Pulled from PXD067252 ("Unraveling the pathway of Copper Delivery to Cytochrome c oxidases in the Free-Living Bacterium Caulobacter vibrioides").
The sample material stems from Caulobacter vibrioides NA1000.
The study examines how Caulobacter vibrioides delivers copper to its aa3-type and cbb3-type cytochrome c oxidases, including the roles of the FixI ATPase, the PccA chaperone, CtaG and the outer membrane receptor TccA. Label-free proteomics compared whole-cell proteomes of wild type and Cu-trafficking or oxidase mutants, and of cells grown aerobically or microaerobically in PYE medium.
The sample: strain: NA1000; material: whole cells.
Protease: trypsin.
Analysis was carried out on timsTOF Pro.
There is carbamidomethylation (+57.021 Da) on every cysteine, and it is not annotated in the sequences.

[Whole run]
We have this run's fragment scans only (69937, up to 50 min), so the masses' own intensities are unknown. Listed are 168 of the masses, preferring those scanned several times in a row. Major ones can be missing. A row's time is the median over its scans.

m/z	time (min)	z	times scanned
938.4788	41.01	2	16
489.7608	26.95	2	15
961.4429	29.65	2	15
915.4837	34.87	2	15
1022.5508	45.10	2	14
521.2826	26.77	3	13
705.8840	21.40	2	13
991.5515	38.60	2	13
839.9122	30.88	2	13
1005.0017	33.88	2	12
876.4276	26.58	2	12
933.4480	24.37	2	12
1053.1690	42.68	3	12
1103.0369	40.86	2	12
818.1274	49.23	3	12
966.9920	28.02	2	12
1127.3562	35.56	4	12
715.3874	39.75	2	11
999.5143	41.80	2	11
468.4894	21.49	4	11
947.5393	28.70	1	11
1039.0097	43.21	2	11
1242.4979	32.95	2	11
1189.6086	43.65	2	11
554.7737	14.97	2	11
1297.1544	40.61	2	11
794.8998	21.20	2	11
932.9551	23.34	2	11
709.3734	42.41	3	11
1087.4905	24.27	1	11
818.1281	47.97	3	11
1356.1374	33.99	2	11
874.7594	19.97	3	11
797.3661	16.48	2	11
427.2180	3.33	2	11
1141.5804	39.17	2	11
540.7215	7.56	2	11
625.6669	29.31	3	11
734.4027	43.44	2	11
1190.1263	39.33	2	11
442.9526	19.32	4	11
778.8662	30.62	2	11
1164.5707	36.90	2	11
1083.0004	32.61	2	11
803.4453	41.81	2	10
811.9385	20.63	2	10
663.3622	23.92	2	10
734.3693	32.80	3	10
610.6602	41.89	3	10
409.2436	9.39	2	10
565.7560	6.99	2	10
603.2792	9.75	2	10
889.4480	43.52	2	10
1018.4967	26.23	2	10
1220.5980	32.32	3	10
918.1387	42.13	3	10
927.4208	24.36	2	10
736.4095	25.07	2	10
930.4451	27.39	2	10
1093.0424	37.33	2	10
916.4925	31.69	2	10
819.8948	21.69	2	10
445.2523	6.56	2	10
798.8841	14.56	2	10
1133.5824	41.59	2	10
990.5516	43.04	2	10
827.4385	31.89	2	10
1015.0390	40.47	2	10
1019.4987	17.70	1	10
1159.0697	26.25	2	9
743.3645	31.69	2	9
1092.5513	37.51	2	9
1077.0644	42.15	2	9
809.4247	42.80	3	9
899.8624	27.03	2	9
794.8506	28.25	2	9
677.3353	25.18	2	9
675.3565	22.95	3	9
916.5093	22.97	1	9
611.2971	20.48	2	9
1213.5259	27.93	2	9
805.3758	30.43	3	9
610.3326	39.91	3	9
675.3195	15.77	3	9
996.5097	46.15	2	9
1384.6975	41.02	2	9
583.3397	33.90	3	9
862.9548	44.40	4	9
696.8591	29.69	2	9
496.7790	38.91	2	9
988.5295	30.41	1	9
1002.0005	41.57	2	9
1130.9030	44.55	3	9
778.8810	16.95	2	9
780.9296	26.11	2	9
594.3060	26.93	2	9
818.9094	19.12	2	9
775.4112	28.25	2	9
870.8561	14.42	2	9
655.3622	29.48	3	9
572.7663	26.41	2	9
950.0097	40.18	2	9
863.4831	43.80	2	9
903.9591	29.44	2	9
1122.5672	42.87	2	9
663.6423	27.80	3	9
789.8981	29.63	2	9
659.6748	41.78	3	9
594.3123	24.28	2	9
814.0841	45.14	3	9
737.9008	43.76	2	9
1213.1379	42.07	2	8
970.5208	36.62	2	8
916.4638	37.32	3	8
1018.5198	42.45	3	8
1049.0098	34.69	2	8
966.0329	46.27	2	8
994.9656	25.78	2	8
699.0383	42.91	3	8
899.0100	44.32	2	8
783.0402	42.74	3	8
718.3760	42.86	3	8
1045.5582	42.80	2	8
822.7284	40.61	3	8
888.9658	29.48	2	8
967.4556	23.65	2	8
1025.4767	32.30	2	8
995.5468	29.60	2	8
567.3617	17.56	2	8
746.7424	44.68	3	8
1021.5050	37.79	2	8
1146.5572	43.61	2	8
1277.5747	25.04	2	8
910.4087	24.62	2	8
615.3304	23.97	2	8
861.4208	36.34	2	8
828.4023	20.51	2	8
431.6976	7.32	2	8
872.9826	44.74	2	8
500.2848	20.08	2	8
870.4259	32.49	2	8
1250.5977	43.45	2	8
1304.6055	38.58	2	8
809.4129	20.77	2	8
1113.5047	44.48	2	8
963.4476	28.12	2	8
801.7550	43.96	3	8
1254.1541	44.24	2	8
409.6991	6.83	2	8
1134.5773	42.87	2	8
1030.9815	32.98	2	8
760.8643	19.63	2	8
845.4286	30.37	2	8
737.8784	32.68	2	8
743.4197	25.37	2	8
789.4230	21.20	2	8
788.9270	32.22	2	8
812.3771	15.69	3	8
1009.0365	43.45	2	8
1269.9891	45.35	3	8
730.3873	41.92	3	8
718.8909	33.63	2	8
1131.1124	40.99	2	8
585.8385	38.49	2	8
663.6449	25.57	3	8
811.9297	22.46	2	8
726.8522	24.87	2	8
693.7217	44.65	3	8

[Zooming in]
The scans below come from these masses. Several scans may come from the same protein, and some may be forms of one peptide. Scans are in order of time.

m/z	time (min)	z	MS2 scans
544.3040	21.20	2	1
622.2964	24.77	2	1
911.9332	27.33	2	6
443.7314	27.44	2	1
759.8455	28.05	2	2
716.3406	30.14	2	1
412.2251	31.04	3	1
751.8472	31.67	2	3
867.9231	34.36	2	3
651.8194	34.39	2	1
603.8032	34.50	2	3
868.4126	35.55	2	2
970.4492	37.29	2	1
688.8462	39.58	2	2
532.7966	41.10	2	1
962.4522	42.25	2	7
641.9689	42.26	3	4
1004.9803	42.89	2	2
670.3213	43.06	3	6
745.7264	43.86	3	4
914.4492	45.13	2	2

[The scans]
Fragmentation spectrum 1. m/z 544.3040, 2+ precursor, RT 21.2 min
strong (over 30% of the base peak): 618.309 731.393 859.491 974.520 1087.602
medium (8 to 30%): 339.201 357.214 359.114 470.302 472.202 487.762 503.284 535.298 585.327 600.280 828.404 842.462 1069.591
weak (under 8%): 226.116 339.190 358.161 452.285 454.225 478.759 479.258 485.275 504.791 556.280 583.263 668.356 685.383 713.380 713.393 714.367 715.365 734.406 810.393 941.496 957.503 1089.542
Annotation:
| m/z | ion |
|---|---|
| 503.284 | y4 |
| 618.309 | y5 |
| 731.393 | y6 |
| 859.491 | y7 |
| 974.520 | y8 |
| 487.762 | y8 2+ |
| 357.214 | b3 |
| 470.302 | b4 |
| 585.327 | b5 |
| 714.367 | b6 |
| 828.404 | b7 |
| 941.496 | b8 |
| 485.275 | y4-H2O |
| 713.380 | y6-H2O |
| 842.462 | y7-NH3 |
| 957.503 | y8-NH3 |
| 478.759 | y8-H2O 2+ |
| 339.201 | b3-H2O |
| 452.285 | b4-H2O |
| 810.393 | b7-H2O |
| 535.298 | parent-H2O 2+ |
| 1087.602 | parent |
| 358.161 | IDE internal |
| 472.202 | IDEN internal |
| 479.258 | y8-H2O 2+ isotope |
Top hit: LDKIDENLK
Conf.: 0.99
Alternatives: none close
Protein: Isocitrate dehydrogenase [NADP] (CCNA_02607, A0A0H3C9I5)

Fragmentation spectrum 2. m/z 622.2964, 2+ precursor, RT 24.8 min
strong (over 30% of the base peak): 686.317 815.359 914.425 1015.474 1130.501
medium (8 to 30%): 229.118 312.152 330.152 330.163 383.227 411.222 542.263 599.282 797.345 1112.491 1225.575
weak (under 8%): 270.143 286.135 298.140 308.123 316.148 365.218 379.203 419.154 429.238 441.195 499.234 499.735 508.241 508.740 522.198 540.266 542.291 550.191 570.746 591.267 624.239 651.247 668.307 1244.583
Annotation:
| m/z | ion |
|---|---|
| 379.203 | y3 |
| 542.263 | y4 |
| 599.282 | y5 |
| 686.317 | y6 |
| 815.359 | y7 |
| 914.425 | y8 |
| 1015.474 | y9 |
| 508.241 | y9 2+ |
| 1130.501 | y10 |
| 229.118 | b2 |
| 330.163 | b3 |
| 429.238 | b4 |
| 668.307 | y6-H2O |
| 797.345 | y7-H2O |
| 499.234 | y9-H2O 2+ |
| 1112.491 | y10-H2O |
| 312.152 | b3-H2O |
| 411.222 | b4-H2O |
| 540.266 | b5-H2O |
| 298.140 | DTV-H2O internal |
| 308.123 | SGY internal |
| 316.148 | DTV internal |
| 499.735 | y9-H2O 2+ isotope |
Top hit: IDTVESGYMTK
Conf.: 0.99
Alternatives: none close
Protein: Isocitrate dehydrogenase [NADP] (CCNA_02607, A0A0H3C9I5)

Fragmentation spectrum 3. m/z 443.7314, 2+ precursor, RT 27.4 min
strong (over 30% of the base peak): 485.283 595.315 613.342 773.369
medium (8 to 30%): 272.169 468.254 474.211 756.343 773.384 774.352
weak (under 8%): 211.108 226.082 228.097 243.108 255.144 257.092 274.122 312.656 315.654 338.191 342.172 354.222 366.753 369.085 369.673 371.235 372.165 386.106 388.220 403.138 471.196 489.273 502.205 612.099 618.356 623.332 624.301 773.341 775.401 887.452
Annotation:
| m/z | ion |
|---|---|
| 272.169 | y2 |
| 371.235 | y3 |
| 485.283 | y4 |
| 613.342 | y5 |
| 773.369 | y6 |
| 274.122 | b2 |
| 255.144 | y2-NH3 |
| 468.254 | y4-NH3 |
| 756.343 | y6-NH3 |
| 243.108 | QN internal |
| 403.138 | CQN internal |
| 502.205 | CQNV internal |
Top hit: ICQNVPR
Conf.: 0.99
Alternatives: none close
Protein: Isocitrate dehydrogenase [NADP] (CCNA_02607, A0A0H3C9I5)

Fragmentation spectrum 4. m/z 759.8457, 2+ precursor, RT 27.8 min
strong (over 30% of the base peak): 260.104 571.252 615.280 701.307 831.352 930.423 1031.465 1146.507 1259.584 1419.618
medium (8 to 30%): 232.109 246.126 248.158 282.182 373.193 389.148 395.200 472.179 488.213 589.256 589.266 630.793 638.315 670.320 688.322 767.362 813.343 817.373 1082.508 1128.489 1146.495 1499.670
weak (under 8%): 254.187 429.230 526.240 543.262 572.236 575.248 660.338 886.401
Annotation:
| m/z | ion |
|---|---|
| 248.158 | y2 |
| 395.200 | y3 |
| 615.280 | y5 |
| 831.352 | y7 |
| 930.423 | y8 |
| 1031.465 | y9 |
| 1146.495 | y10 |
| 1259.584 | y11 |
| 1419.618 | y12 |
| 260.104 | b2 |
| 373.193 | b3 |
| 488.213 | b4 |
| 589.266 | b5 |
| 688.322 | b6 |
| 817.373 | b7 |
| 638.315 | y6-CH4SO |
| 813.343 | y7-H2O |
| 1128.489 | y10-H2O |
| 701.307 | y12-H2O 2+ |
| 571.252 | b5-H2O |
| 670.320 | b6-H2O |
| 886.401 | b8-H2O |
| 232.109 | a2 |
| 660.338 | a6 |
| 389.148 | CID internal |
| 429.230 | IDTV internal |
Top hit: VCIDTVESGYM(ox)TK
Conf.: 0.99
Alternatives: none close
Protein: Isocitrate dehydrogenase [NADP] (CCNA_02607, A0A0H3C9I5)

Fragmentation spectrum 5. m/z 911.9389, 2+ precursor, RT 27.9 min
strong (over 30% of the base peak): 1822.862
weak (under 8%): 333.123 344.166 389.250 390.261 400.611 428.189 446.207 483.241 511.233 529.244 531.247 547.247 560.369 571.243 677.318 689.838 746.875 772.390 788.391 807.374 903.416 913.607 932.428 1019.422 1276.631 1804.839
Annotation:
| m/z | ion |
|---|---|
| 1276.631 | y10 |
| 333.123 | b3 |
| 446.207 | b4 |
| 547.247 | b5 |
| 428.189 | b4-H2O |
| 529.244 | b5-H2O |
| 903.416 | parent-NH3 2+ |
| 1822.862 | parent |
Top hit: CATITPDEQRVEEFK
Conf.: 0.60
Alternatives: none close
Protein: Isocitrate dehydrogenase [NADP] (CCNA_02607, A0A0H3C9I5), if the peptide is right

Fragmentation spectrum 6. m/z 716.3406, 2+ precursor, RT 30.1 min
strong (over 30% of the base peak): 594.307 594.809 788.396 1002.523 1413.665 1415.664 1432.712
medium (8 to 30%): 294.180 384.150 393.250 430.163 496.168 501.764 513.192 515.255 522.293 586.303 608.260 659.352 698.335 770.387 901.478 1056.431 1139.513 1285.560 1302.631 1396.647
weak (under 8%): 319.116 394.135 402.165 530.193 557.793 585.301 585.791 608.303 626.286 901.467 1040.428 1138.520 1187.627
Annotation:
| m/z | ion |
|---|---|
| 294.180 | y2 |
| 393.250 | y3 |
| 522.293 | y4 |
| 659.352 | y5 |
| 788.396 | y6 |
| 901.478 | y7 |
| 1002.523 | y8 |
| 501.764 | y8 2+ |
| 594.307 | y10 2+ |
| 1302.631 | y11 |
| 430.163 | b4 |
| 1285.560 | b11 |
| 770.387 | y6-H2O |
| 585.301 | y10-H2O 2+ |
| 585.791 | y10-NH3 2+ |
| 513.192 | b5-H2O |
| 626.286 | b6-H2O |
| 402.165 | a4 |
| 594.809 | y10 2+ isotope |
Top hit: EDGQTIEHEVFK
Conf.: 0.99
Alternatives: none close
Protein: Isocitrate dehydrogenase [NADP] (CCNA_02607, A0A0H3C9I5)

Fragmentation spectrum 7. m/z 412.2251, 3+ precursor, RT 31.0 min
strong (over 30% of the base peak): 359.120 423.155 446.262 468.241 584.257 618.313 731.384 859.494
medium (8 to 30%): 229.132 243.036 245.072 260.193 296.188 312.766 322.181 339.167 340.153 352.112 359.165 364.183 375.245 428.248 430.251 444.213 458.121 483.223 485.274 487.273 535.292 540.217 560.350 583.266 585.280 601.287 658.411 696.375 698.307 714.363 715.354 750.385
Annotation:
| m/z | ion |
|---|---|
| 618.313 | y5 |
| 859.494 | y7 |
| 430.251 | y7 2+ |
| 485.274 | y4-H2O |
| 601.287 | y5-NH3 |
| 714.363 | y6-NH3 |
| 359.120 | DEN internal |
Top hit: FLDKIDENLK
Conf.: 0.75
Alternatives: none close
Protein: Isocitrate dehydrogenase [NADP] (CCNA_02607, A0A0H3C9I5), if the peptide is right

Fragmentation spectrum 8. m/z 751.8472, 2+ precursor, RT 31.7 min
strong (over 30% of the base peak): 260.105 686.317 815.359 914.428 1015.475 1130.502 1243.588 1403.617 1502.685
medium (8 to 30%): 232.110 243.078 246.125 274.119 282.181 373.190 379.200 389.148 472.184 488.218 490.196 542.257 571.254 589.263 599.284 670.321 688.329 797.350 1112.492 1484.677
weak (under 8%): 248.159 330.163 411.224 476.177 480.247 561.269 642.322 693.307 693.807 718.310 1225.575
Against scan 4, the neutral mass is about 16.00 Da lighter. Recurring here: scan 4's b2, b3, b4, b5, b6 and y2. Shifted by that mass: that scan's y3 to 379.200, y5 to 599.284, y7 to 815.359, y8 to 914.428, y9 to 1015.475.
Annotation:
| m/z | ion |
|---|---|
| 248.159 | y2 |
| 379.200 | y3 |
| 599.284 | y5 |
| 686.317 | y6 |
| 815.359 | y7 |
| 914.428 | y8 |
| 1015.475 | y9 |
| 1130.502 | y10 |
| 1243.588 | y11 |
| 1403.617 | y12 |
| 260.105 | b2 |
| 373.190 | b3 |
| 488.218 | b4 |
| 589.263 | b5 |
| 688.329 | b6 |
| 797.350 | y7-H2O |
| 1112.492 | y10-H2O |
| 1225.575 | y11-H2O |
| 693.307 | y12-H2O 2+ |
| 571.254 | b5-H2O |
| 670.321 | b6-H2O |
| 232.110 | a2 |
| 561.269 | a5 |
| 1502.685 | parent |
| 246.125 | CI-CO internal |
| 274.119 | CI internal |
| 330.163 | IDT internal |
| 389.148 | CID internal |
| 490.196 | CIDT internal |
| 693.807 | y12-H2O 2+ isotope |
Top hit: VCIDTVESGYMTK
Conf.: 0.98
Alternatives: none close
Protein: Isocitrate dehydrogenase [NADP] (CCNA_02607, A0A0H3C9I5)

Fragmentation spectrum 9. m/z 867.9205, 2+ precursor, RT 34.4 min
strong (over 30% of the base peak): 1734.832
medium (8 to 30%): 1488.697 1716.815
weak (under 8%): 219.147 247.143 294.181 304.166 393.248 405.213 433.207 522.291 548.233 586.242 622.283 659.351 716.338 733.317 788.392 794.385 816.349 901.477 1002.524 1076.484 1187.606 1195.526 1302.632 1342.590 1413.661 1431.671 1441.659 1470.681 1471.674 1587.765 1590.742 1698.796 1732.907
Against scan 6, this peptide measures about 303.16 Da heavier. The peaks in common include scan 6's y2, y3, y4, y5, y6, y7, y8 and y11. Shifted by that mass: that scan's b4 to 733.317 (b7 here).
Annotation:
| m/z | ion |
|---|---|
| 294.181 | y2 |
| 393.248 | y3 |
| 522.291 | y4 |
| 659.351 | y5 |
| 788.392 | y6 |
| 901.477 | y7 |
| 1002.524 | y8 |
| 1187.606 | y10 |
| 1302.632 | y11 |
| 1431.671 | y12 |
| 716.338 | y12 2+ |
| 1488.697 | y13 |
| 1587.765 | y14 |
| 794.385 | y14 2+ |
| 247.143 | b2 |
| 304.166 | b3 |
| 433.207 | b4 |
| 548.233 | b5 |
| 733.317 | b7 |
| 1076.484 | b10 |
| 1342.590 | b12 |
| 1441.659 | b13 |
| 1413.661 | y12-H2O |
| 1470.681 | y13-H2O |
| 1471.674 | y13-NH3 |
| 816.349 | b8-H2O |
| 1195.526 | b11-H2O |
| 219.147 | a2 |
| 405.213 | a4 |
| 1734.832 | parent |
Top hit: FVGEDGQTIEHEVFK
Conf.: 0.99
Alternatives: none close
Protein: Isocitrate dehydrogenase [NADP] (CCNA_02607, A0A0H3C9I5)

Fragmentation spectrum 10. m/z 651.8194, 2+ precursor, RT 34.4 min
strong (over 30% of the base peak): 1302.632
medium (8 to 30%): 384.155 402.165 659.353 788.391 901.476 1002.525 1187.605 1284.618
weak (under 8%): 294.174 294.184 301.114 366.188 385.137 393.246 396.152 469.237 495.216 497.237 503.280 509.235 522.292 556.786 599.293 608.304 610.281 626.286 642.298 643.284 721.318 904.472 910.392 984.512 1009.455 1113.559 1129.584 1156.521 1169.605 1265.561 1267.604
Relative to scan 6, this peptide measures about 129.04 Da lighter. The peaks in common include scan 6's y2, y3, y4, y5, y6, y7 and y8. Moved by the same mass: scan 6's b4 to 301.114 (b3 here), b11 to 1156.521 (b10 here).
Annotation:
| m/z | ion |
|---|---|
| 294.184 | y2 |
| 393.246 | y3 |
| 522.292 | y4 |
| 659.353 | y5 |
| 788.391 | y6 |
| 901.476 | y7 |
| 1002.525 | y8 |
| 1187.605 | y10 |
| 301.114 | b3 |
| 402.165 | b4 |
| 910.392 | b8 |
| 1009.455 | b9 |
| 1156.521 | b10 |
| 984.512 | y8-H2O |
| 1113.559 | y9-NH3 |
| 556.786 | y9-H2O 2+ |
| 1169.605 | y10-H2O |
| 384.155 | b4-H2O |
| 385.137 | b4-NH3 |
| 497.237 | b5-H2O |
| 626.286 | b6-H2O |
| 1302.632 | parent |
| 396.152 | EHE internal |
| 495.216 | EHEV internal |
| 509.235 | IEHE internal |
Top hit: DGQTIEHEVFK
Conf.: 0.99
Alternatives: none close
Protein: Isocitrate dehydrogenase [NADP] (CCNA_02607, A0A0H3C9I5)

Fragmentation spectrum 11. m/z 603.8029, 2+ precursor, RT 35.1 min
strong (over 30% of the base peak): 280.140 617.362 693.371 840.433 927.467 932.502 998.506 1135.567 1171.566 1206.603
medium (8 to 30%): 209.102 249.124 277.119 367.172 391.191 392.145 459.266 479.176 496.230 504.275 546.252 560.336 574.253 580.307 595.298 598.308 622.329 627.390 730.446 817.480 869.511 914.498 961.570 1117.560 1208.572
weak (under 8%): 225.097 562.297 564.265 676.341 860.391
Annotation:
| m/z | ion |
|---|---|
| 459.266 | y4 |
| 622.329 | y5 |
| 693.371 | y6 |
| 840.433 | y7 |
| 927.467 | y8 |
| 998.506 | y9 |
| 1135.567 | y10 |
| 209.102 | b2 |
| 280.140 | b3 |
| 367.172 | b4 |
| 676.341 | y6-NH3 |
| 1117.560 | y10-H2O |
| 496.230 | b5-H2O |
| 1206.603 | parent |
Top hit: AHASFAYGLNR
Conf.: 0.99
Alternatives: none close
Protein: Isocitrate dehydrogenase [NADP] (CCNA_02607, A0A0H3C9I5)

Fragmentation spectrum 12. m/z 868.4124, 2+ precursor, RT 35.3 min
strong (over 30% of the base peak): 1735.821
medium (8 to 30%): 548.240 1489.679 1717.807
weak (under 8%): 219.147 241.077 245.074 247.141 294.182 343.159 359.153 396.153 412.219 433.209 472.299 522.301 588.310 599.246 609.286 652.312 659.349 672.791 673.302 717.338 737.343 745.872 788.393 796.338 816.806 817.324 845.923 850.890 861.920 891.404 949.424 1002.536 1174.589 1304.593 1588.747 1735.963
Compared with scan 9, this peptide measures about 0.98 Da heavier. Recurring here: that scan's b2, b4, b5, y2, y4, y5, y6 and y8. Moved by the same mass: that scan's y13 to 1489.679, y14 to 1588.747.
Annotation:
| m/z | ion |
|---|---|
| 294.182 | y2 |
| 522.301 | y4 |
| 659.349 | y5 |
| 788.393 | y6 |
| 1002.536 | y8 |
| 652.312 | y11 2+ |
| 1489.679 | y13 |
| 1588.747 | y14 |
| 247.141 | b2 |
| 433.209 | b4 |
| 548.240 | b5 |
| 817.324 | b8-H2O |
| 599.246 | b11-NH3 2+ |
| 219.147 | a2 |
| 1735.821 | parent |
| 396.153 | EHE internal |
Top hit: FVGEDGQ(deam)TIEHEVFK
Conf.: 0.95
Alternatives: none close
Protein: Isocitrate dehydrogenase [NADP] (CCNA_02607, A0A0H3C9I5)

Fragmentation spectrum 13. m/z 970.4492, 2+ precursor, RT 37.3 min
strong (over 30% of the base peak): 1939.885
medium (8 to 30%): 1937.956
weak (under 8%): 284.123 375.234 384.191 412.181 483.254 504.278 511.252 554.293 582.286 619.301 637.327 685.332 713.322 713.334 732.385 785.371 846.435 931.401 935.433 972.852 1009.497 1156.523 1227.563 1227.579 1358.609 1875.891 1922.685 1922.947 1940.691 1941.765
Annotation:
| m/z | ion |
|---|---|
| 375.234 | y3 |
| 504.278 | y4 |
| 619.301 | y5 |
| 732.385 | y6 |
| 846.435 | y7 |
| 1009.497 | y8 |
| 1156.523 | y9 |
| 1227.563 | y10 |
| 1358.609 | y11 |
| 284.123 | b3 |
| 412.181 | b5 |
| 511.252 | b6 |
| 582.286 | b7 |
| 713.334 | b8 |
| 931.401 | b10 |
| 483.254 | a6 |
| 554.293 | a7 |
| 685.332 | a8 |
| 1939.885 | parent |
Top hit: APDAGVAMAM(ox)YNLDESIR
Conf.: 0.99
Alternatives: none close
Protein: Isocitrate dehydrogenase [NADP] (CCNA_02607, A0A0H3C9I5)

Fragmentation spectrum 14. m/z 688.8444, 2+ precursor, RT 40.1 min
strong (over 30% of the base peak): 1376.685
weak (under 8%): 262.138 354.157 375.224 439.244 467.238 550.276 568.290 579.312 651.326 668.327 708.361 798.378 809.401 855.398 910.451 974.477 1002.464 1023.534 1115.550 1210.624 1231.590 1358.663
Annotation: no ion series assigned
Top hit: unknown

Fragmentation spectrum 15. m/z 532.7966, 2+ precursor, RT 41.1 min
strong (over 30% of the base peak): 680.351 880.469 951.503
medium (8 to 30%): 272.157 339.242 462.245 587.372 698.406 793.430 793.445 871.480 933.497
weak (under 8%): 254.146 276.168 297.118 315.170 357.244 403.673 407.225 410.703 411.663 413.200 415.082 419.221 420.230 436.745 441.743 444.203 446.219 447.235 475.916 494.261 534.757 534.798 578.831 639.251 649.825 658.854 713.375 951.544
Annotation:
| m/z | ion |
|---|---|
| 276.168 | y2 |
| 462.245 | y3 |
| 680.351 | y5 |
| 793.430 | y6 |
| 880.469 | y7 |
| 951.503 | y8 |
| 272.157 | b3 |
| 933.497 | y8-H2O |
| 254.146 | b3-H2O |
Top hit: IASIFAWTR
Conf.: 0.99
Alternatives: none close
Protein: Isocitrate dehydrogenase [NADP] (CCNA_02607, A0A0H3C9I5)

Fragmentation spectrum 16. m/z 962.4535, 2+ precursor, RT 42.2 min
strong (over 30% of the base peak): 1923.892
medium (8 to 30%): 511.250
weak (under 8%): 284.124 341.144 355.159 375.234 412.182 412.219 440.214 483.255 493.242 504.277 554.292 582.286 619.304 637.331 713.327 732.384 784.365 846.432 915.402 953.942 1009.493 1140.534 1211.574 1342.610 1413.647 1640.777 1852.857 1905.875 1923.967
Compared with scan 13, this peptide measures about 15.99 Da lighter. Recurring here: that scan's b7, b8, y3, y4, y5, y6, y7 and y8. Moved by the same mass: scan 13's b10 to 915.402, y9 to 1140.534, y10 to 1211.574, y11 to 1342.610.
Annotation:
| m/z | ion |
|---|---|
| 375.234 | y3 |
| 504.277 | y4 |
| 619.304 | y5 |
| 732.384 | y6 |
| 846.432 | y7 |
| 1009.493 | y8 |
| 1140.534 | y9 |
| 1211.574 | y10 |
| 1342.610 | y11 |
| 1413.647 | y12 |
| 1640.777 | y15 |
| 1852.857 | y17 |
| 284.124 | b3 |
| 355.159 | b4 |
| 412.182 | b5 |
| 511.250 | b6 |
| 582.286 | b7 |
| 713.327 | b8 |
| 784.365 | b9 |
| 915.402 | b10 |
| 493.242 | b6-H2O |
| 483.255 | a6 |
| 554.292 | a7 |
| 953.942 | parent-NH3 2+ |
| 1923.892 | parent |
| 341.144 | PDAG internal |
| 440.214 | PDAGV internal |
Top hit: APDAGVAMAMYNLDESIR
Conf.: 0.99
Alternatives: none close
Protein: Isocitrate dehydrogenase [NADP] (CCNA_02607, A0A0H3C9I5)

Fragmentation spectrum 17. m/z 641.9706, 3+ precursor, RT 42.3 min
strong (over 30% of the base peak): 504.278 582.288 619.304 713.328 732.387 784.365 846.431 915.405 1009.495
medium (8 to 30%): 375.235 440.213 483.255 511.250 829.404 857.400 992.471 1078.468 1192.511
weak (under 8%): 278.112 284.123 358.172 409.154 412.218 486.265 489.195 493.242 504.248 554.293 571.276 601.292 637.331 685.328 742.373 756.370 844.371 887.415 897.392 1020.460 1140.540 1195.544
The same neutral mass as scan 16, at another charge and at about the same time. The peaks in common include scan 16's b10, y3, y4, y5, y6, y7, y8 and y9.
Annotation:
| m/z | ion |
|---|---|
| 375.235 | y3 |
| 504.278 | y4 |
| 619.304 | y5 |
| 732.387 | y6 |
| 846.431 | y7 |
| 1009.495 | y8 |
| 1140.540 | y9 |
| 284.123 | b3 |
| 511.250 | b6 |
| 582.288 | b7 |
| 713.328 | b8 |
| 784.365 | b9 |
| 915.405 | b10 |
| 1078.468 | b11 |
| 1192.511 | b12 |
| 486.265 | y4-H2O |
| 601.292 | y5-H2O |
| 829.404 | y7-NH3 |
| 992.471 | y8-NH3 |
| 493.242 | b6-H2O |
| 897.392 | b10-H2O |
| 483.255 | a6 |
| 554.293 | a7 |
| 685.328 | a8 |
| 756.370 | a9 |
| 887.415 | a10 |
| 278.112 | YN internal |
| 409.154 | MYN internal |
| 440.213 | PDAGV internal |
Top hit: APDAGVAMAMYNLDESIR
Conf.: 0.99
Alternatives: none close
Protein: Isocitrate dehydrogenase [NADP] (CCNA_02607, A0A0H3C9I5)

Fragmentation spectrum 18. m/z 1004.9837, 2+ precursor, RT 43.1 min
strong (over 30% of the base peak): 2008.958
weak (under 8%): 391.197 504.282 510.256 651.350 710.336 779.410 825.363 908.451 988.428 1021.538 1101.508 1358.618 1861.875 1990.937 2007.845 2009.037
Annotation:
| m/z | ion |
|---|---|
| 510.256 | y4 |
| 710.336 | y6 |
| 825.363 | y7 |
| 988.428 | y8 |
| 1101.508 | y9 |
| 1358.618 | y11 |
| 1861.875 | y15 |
| 391.197 | b3 |
| 504.282 | b4 |
| 651.350 | b5 |
| 779.410 | b6 |
| 908.451 | b7 |
| 1021.538 | b8 |
| 2008.958 | parent |
Top hit: FKDIFQEIYDAEYAEK
Conf.: 0.90
Alternatives: none close
Protein: Isocitrate dehydrogenase [NADP] (CCNA_02607, A0A0H3C9I5)

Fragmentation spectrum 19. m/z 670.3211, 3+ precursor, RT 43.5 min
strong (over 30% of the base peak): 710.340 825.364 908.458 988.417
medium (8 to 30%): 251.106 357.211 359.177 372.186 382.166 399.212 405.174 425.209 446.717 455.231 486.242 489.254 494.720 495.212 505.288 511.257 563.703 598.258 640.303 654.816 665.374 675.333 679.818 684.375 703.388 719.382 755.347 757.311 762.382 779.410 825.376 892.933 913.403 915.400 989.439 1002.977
The same neutral mass as scan 18, at another charge and at about the same time. Shared peaks include that scan's b6, b7, y6, y7 and y8.
Annotation:
| m/z | ion |
|---|---|
| 710.340 | y6 |
| 825.364 | y7 |
| 988.417 | y8 |
| 494.720 | y8 2+ |
| 679.818 | y11 2+ |
| 779.410 | b6 |
| 908.458 | b7 |
| 762.382 | b6-NH3 |
Top hit: FKDIFQEIYDAEYAEK
Conf.: 0.90
Alternatives: none close
Protein: Isocitrate dehydrogenase [NADP] (CCNA_02607, A0A0H3C9I5)

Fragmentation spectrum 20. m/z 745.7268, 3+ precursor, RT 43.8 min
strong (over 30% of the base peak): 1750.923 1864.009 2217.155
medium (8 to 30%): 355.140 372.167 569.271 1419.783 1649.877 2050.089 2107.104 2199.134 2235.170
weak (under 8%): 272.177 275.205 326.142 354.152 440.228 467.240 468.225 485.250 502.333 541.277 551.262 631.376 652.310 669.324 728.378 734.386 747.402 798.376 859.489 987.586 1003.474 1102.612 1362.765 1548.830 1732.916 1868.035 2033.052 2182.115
Annotation:
| m/z | ion |
|---|---|
| 275.205 | y2 |
| 502.333 | y4 |
| 631.376 | y5 |
| 859.489 | y7 |
| 987.586 | y8 |
| 1102.612 | y9 |
| 1362.765 | y11 |
| 1419.783 | y12 |
| 1548.830 | y13 |
| 1649.877 | y14 |
| 1750.923 | y15 |
| 1864.009 | y16 |
| 2050.089 | y17 |
| 2107.104 | y18 |
| 372.167 | b3 |
| 485.250 | b4 |
| 1732.916 | y15-H2O |
| 2033.052 | y17-NH3 |
| 355.140 | b3-NH3 |
| 467.240 | b4-H2O |
| 468.225 | b4-NH3 |
| 569.271 | b5-NH3 |
| 798.376 | b7-H2O |
| 2235.170 | parent |
Top hit: QGWLTTEGFLDKIDENLKK
Conf.: 0.99
Alternatives: none close
Protein: Isocitrate dehydrogenase [NADP] (CCNA_02607, A0A0H3C9I5)

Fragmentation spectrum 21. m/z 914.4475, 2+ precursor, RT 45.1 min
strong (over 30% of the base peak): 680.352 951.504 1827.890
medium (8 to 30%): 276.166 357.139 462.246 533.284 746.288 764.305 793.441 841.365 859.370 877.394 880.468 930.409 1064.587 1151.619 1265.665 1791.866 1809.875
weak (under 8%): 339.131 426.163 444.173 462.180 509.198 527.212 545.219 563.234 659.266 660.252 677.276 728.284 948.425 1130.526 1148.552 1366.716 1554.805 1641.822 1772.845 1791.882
Compared with scan 15, this peptide measures about 763.30 Da heavier. Recurring here: scan 15's y2, y3, y5, y6, y7 and y8.
Annotation:
| m/z | ion |
|---|---|
| 276.166 | y2 |
| 462.246 | y3 |
| 533.284 | y4 |
| 680.352 | y5 |
| 793.441 | y6 |
| 880.468 | y7 |
| 951.504 | y8 |
| 1064.587 | y9 |
| 1151.619 | y10 |
| 1265.665 | y11 |
| 1366.716 | y12 |
| 1554.805 | y14 |
| 1641.822 | y15 |
| 462.180 | b5 |
| 563.234 | b6 |
| 677.276 | b7 |
| 764.305 | b8 |
| 877.394 | b9 |
| 948.425 | b10 |
| 1148.552 | b12 |
| 357.139 | b4-H2O |
| 444.173 | b5-H2O |
| 545.219 | b6-H2O |
| 659.266 | b7-H2O |
| 660.252 | b7-NH3 |
| 746.288 | b8-H2O |
| 859.370 | b9-H2O |
| 930.409 | b10-H2O |
| 1130.526 | b12-H2O |
| 1827.890 | parent |
Top hit: GESTSTNSIASIFAWTR
Conf.: 0.99
Alternatives: none close
Protein: Isocitrate dehydrogenase [NADP] (CCNA_02607, A0A0H3C9I5)

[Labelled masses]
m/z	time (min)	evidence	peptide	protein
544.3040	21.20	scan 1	LDKIDENLK	Isocitrate dehydrogenase [NADP] (A0A0H3C9I5)
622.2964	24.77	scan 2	IDTVESGYMTK	Isocitrate dehydrogenase [NADP] (A0A0H3C9I5)
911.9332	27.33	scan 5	CATITPDEQRVEEFK (uncertain)	Isocitrate dehydrogenase [NADP] (A0A0H3C9I5), if the peptide is right
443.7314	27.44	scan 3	ICQNVPR	Isocitrate dehydrogenase [NADP] (A0A0H3C9I5)
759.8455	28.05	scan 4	VCIDTVESGYM(ox)TK	Isocitrate dehydrogenase [NADP] (A0A0H3C9I5)
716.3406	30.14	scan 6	EDGQTIEHEVFK	Isocitrate dehydrogenase [NADP] (A0A0H3C9I5)
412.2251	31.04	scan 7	FLDKIDENLK (uncertain)	Isocitrate dehydrogenase [NADP] (A0A0H3C9I5), if the peptide is right
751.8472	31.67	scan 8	VCIDTVESGYMTK	Isocitrate dehydrogenase [NADP] (A0A0H3C9I5)
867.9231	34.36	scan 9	FVGEDGQTIEHEVFK	Isocitrate dehydrogenase [NADP] (A0A0H3C9I5)
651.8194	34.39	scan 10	DGQTIEHEVFK	Isocitrate dehydrogenase [NADP] (A0A0H3C9I5)
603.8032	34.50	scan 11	AHASFAYGLNR	Isocitrate dehydrogenase [NADP] (A0A0H3C9I5)
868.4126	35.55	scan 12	FVGEDGQ(deam)TIEHEVFK	Isocitrate dehydrogenase [NADP] (A0A0H3C9I5)
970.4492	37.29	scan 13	APDAGVAMAM(ox)YNLDESIR	Isocitrate dehydrogenase [NADP] (A0A0H3C9I5)
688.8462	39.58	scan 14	unknown	-
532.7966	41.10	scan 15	IASIFAWTR	Isocitrate dehydrogenase [NADP] (A0A0H3C9I5)
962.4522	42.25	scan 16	APDAGVAMAMYNLDESIR	Isocitrate dehydrogenase [NADP] (A0A0H3C9I5)
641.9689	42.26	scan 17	APDAGVAMAMYNLDESIR	Isocitrate dehydrogenase [NADP] (A0A0H3C9I5)
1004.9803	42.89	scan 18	FKDIFQEIYDAEYAEK	Isocitrate dehydrogenase [NADP] (A0A0H3C9I5)
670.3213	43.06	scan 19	FKDIFQEIYDAEYAEK	Isocitrate dehydrogenase [NADP] (A0A0H3C9I5)
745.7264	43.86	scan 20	QGWLTTEGFLDKIDENLKK	Isocitrate dehydrogenase [NADP] (A0A0H3C9I5)
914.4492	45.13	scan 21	GESTSTNSIASIFAWTR	Isocitrate dehydrogenase [NADP] (A0A0H3C9I5)

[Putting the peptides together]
- Scans 1, 2, 3, 4, 6, 8, 9, 10, 11, 12, 13, 15, 16, 17, 18, 19, 20 and 21: 13 peptides of Isocitrate dehydrogenase [NADP] (CCNA_02607, A0A0H3C9I5). These scans cover residues 113-119, 156-188, 191-201, 221-236, 320-336, 360-372 and 382-400 of its 403 residues. Scans 5 and 7 may belong here too.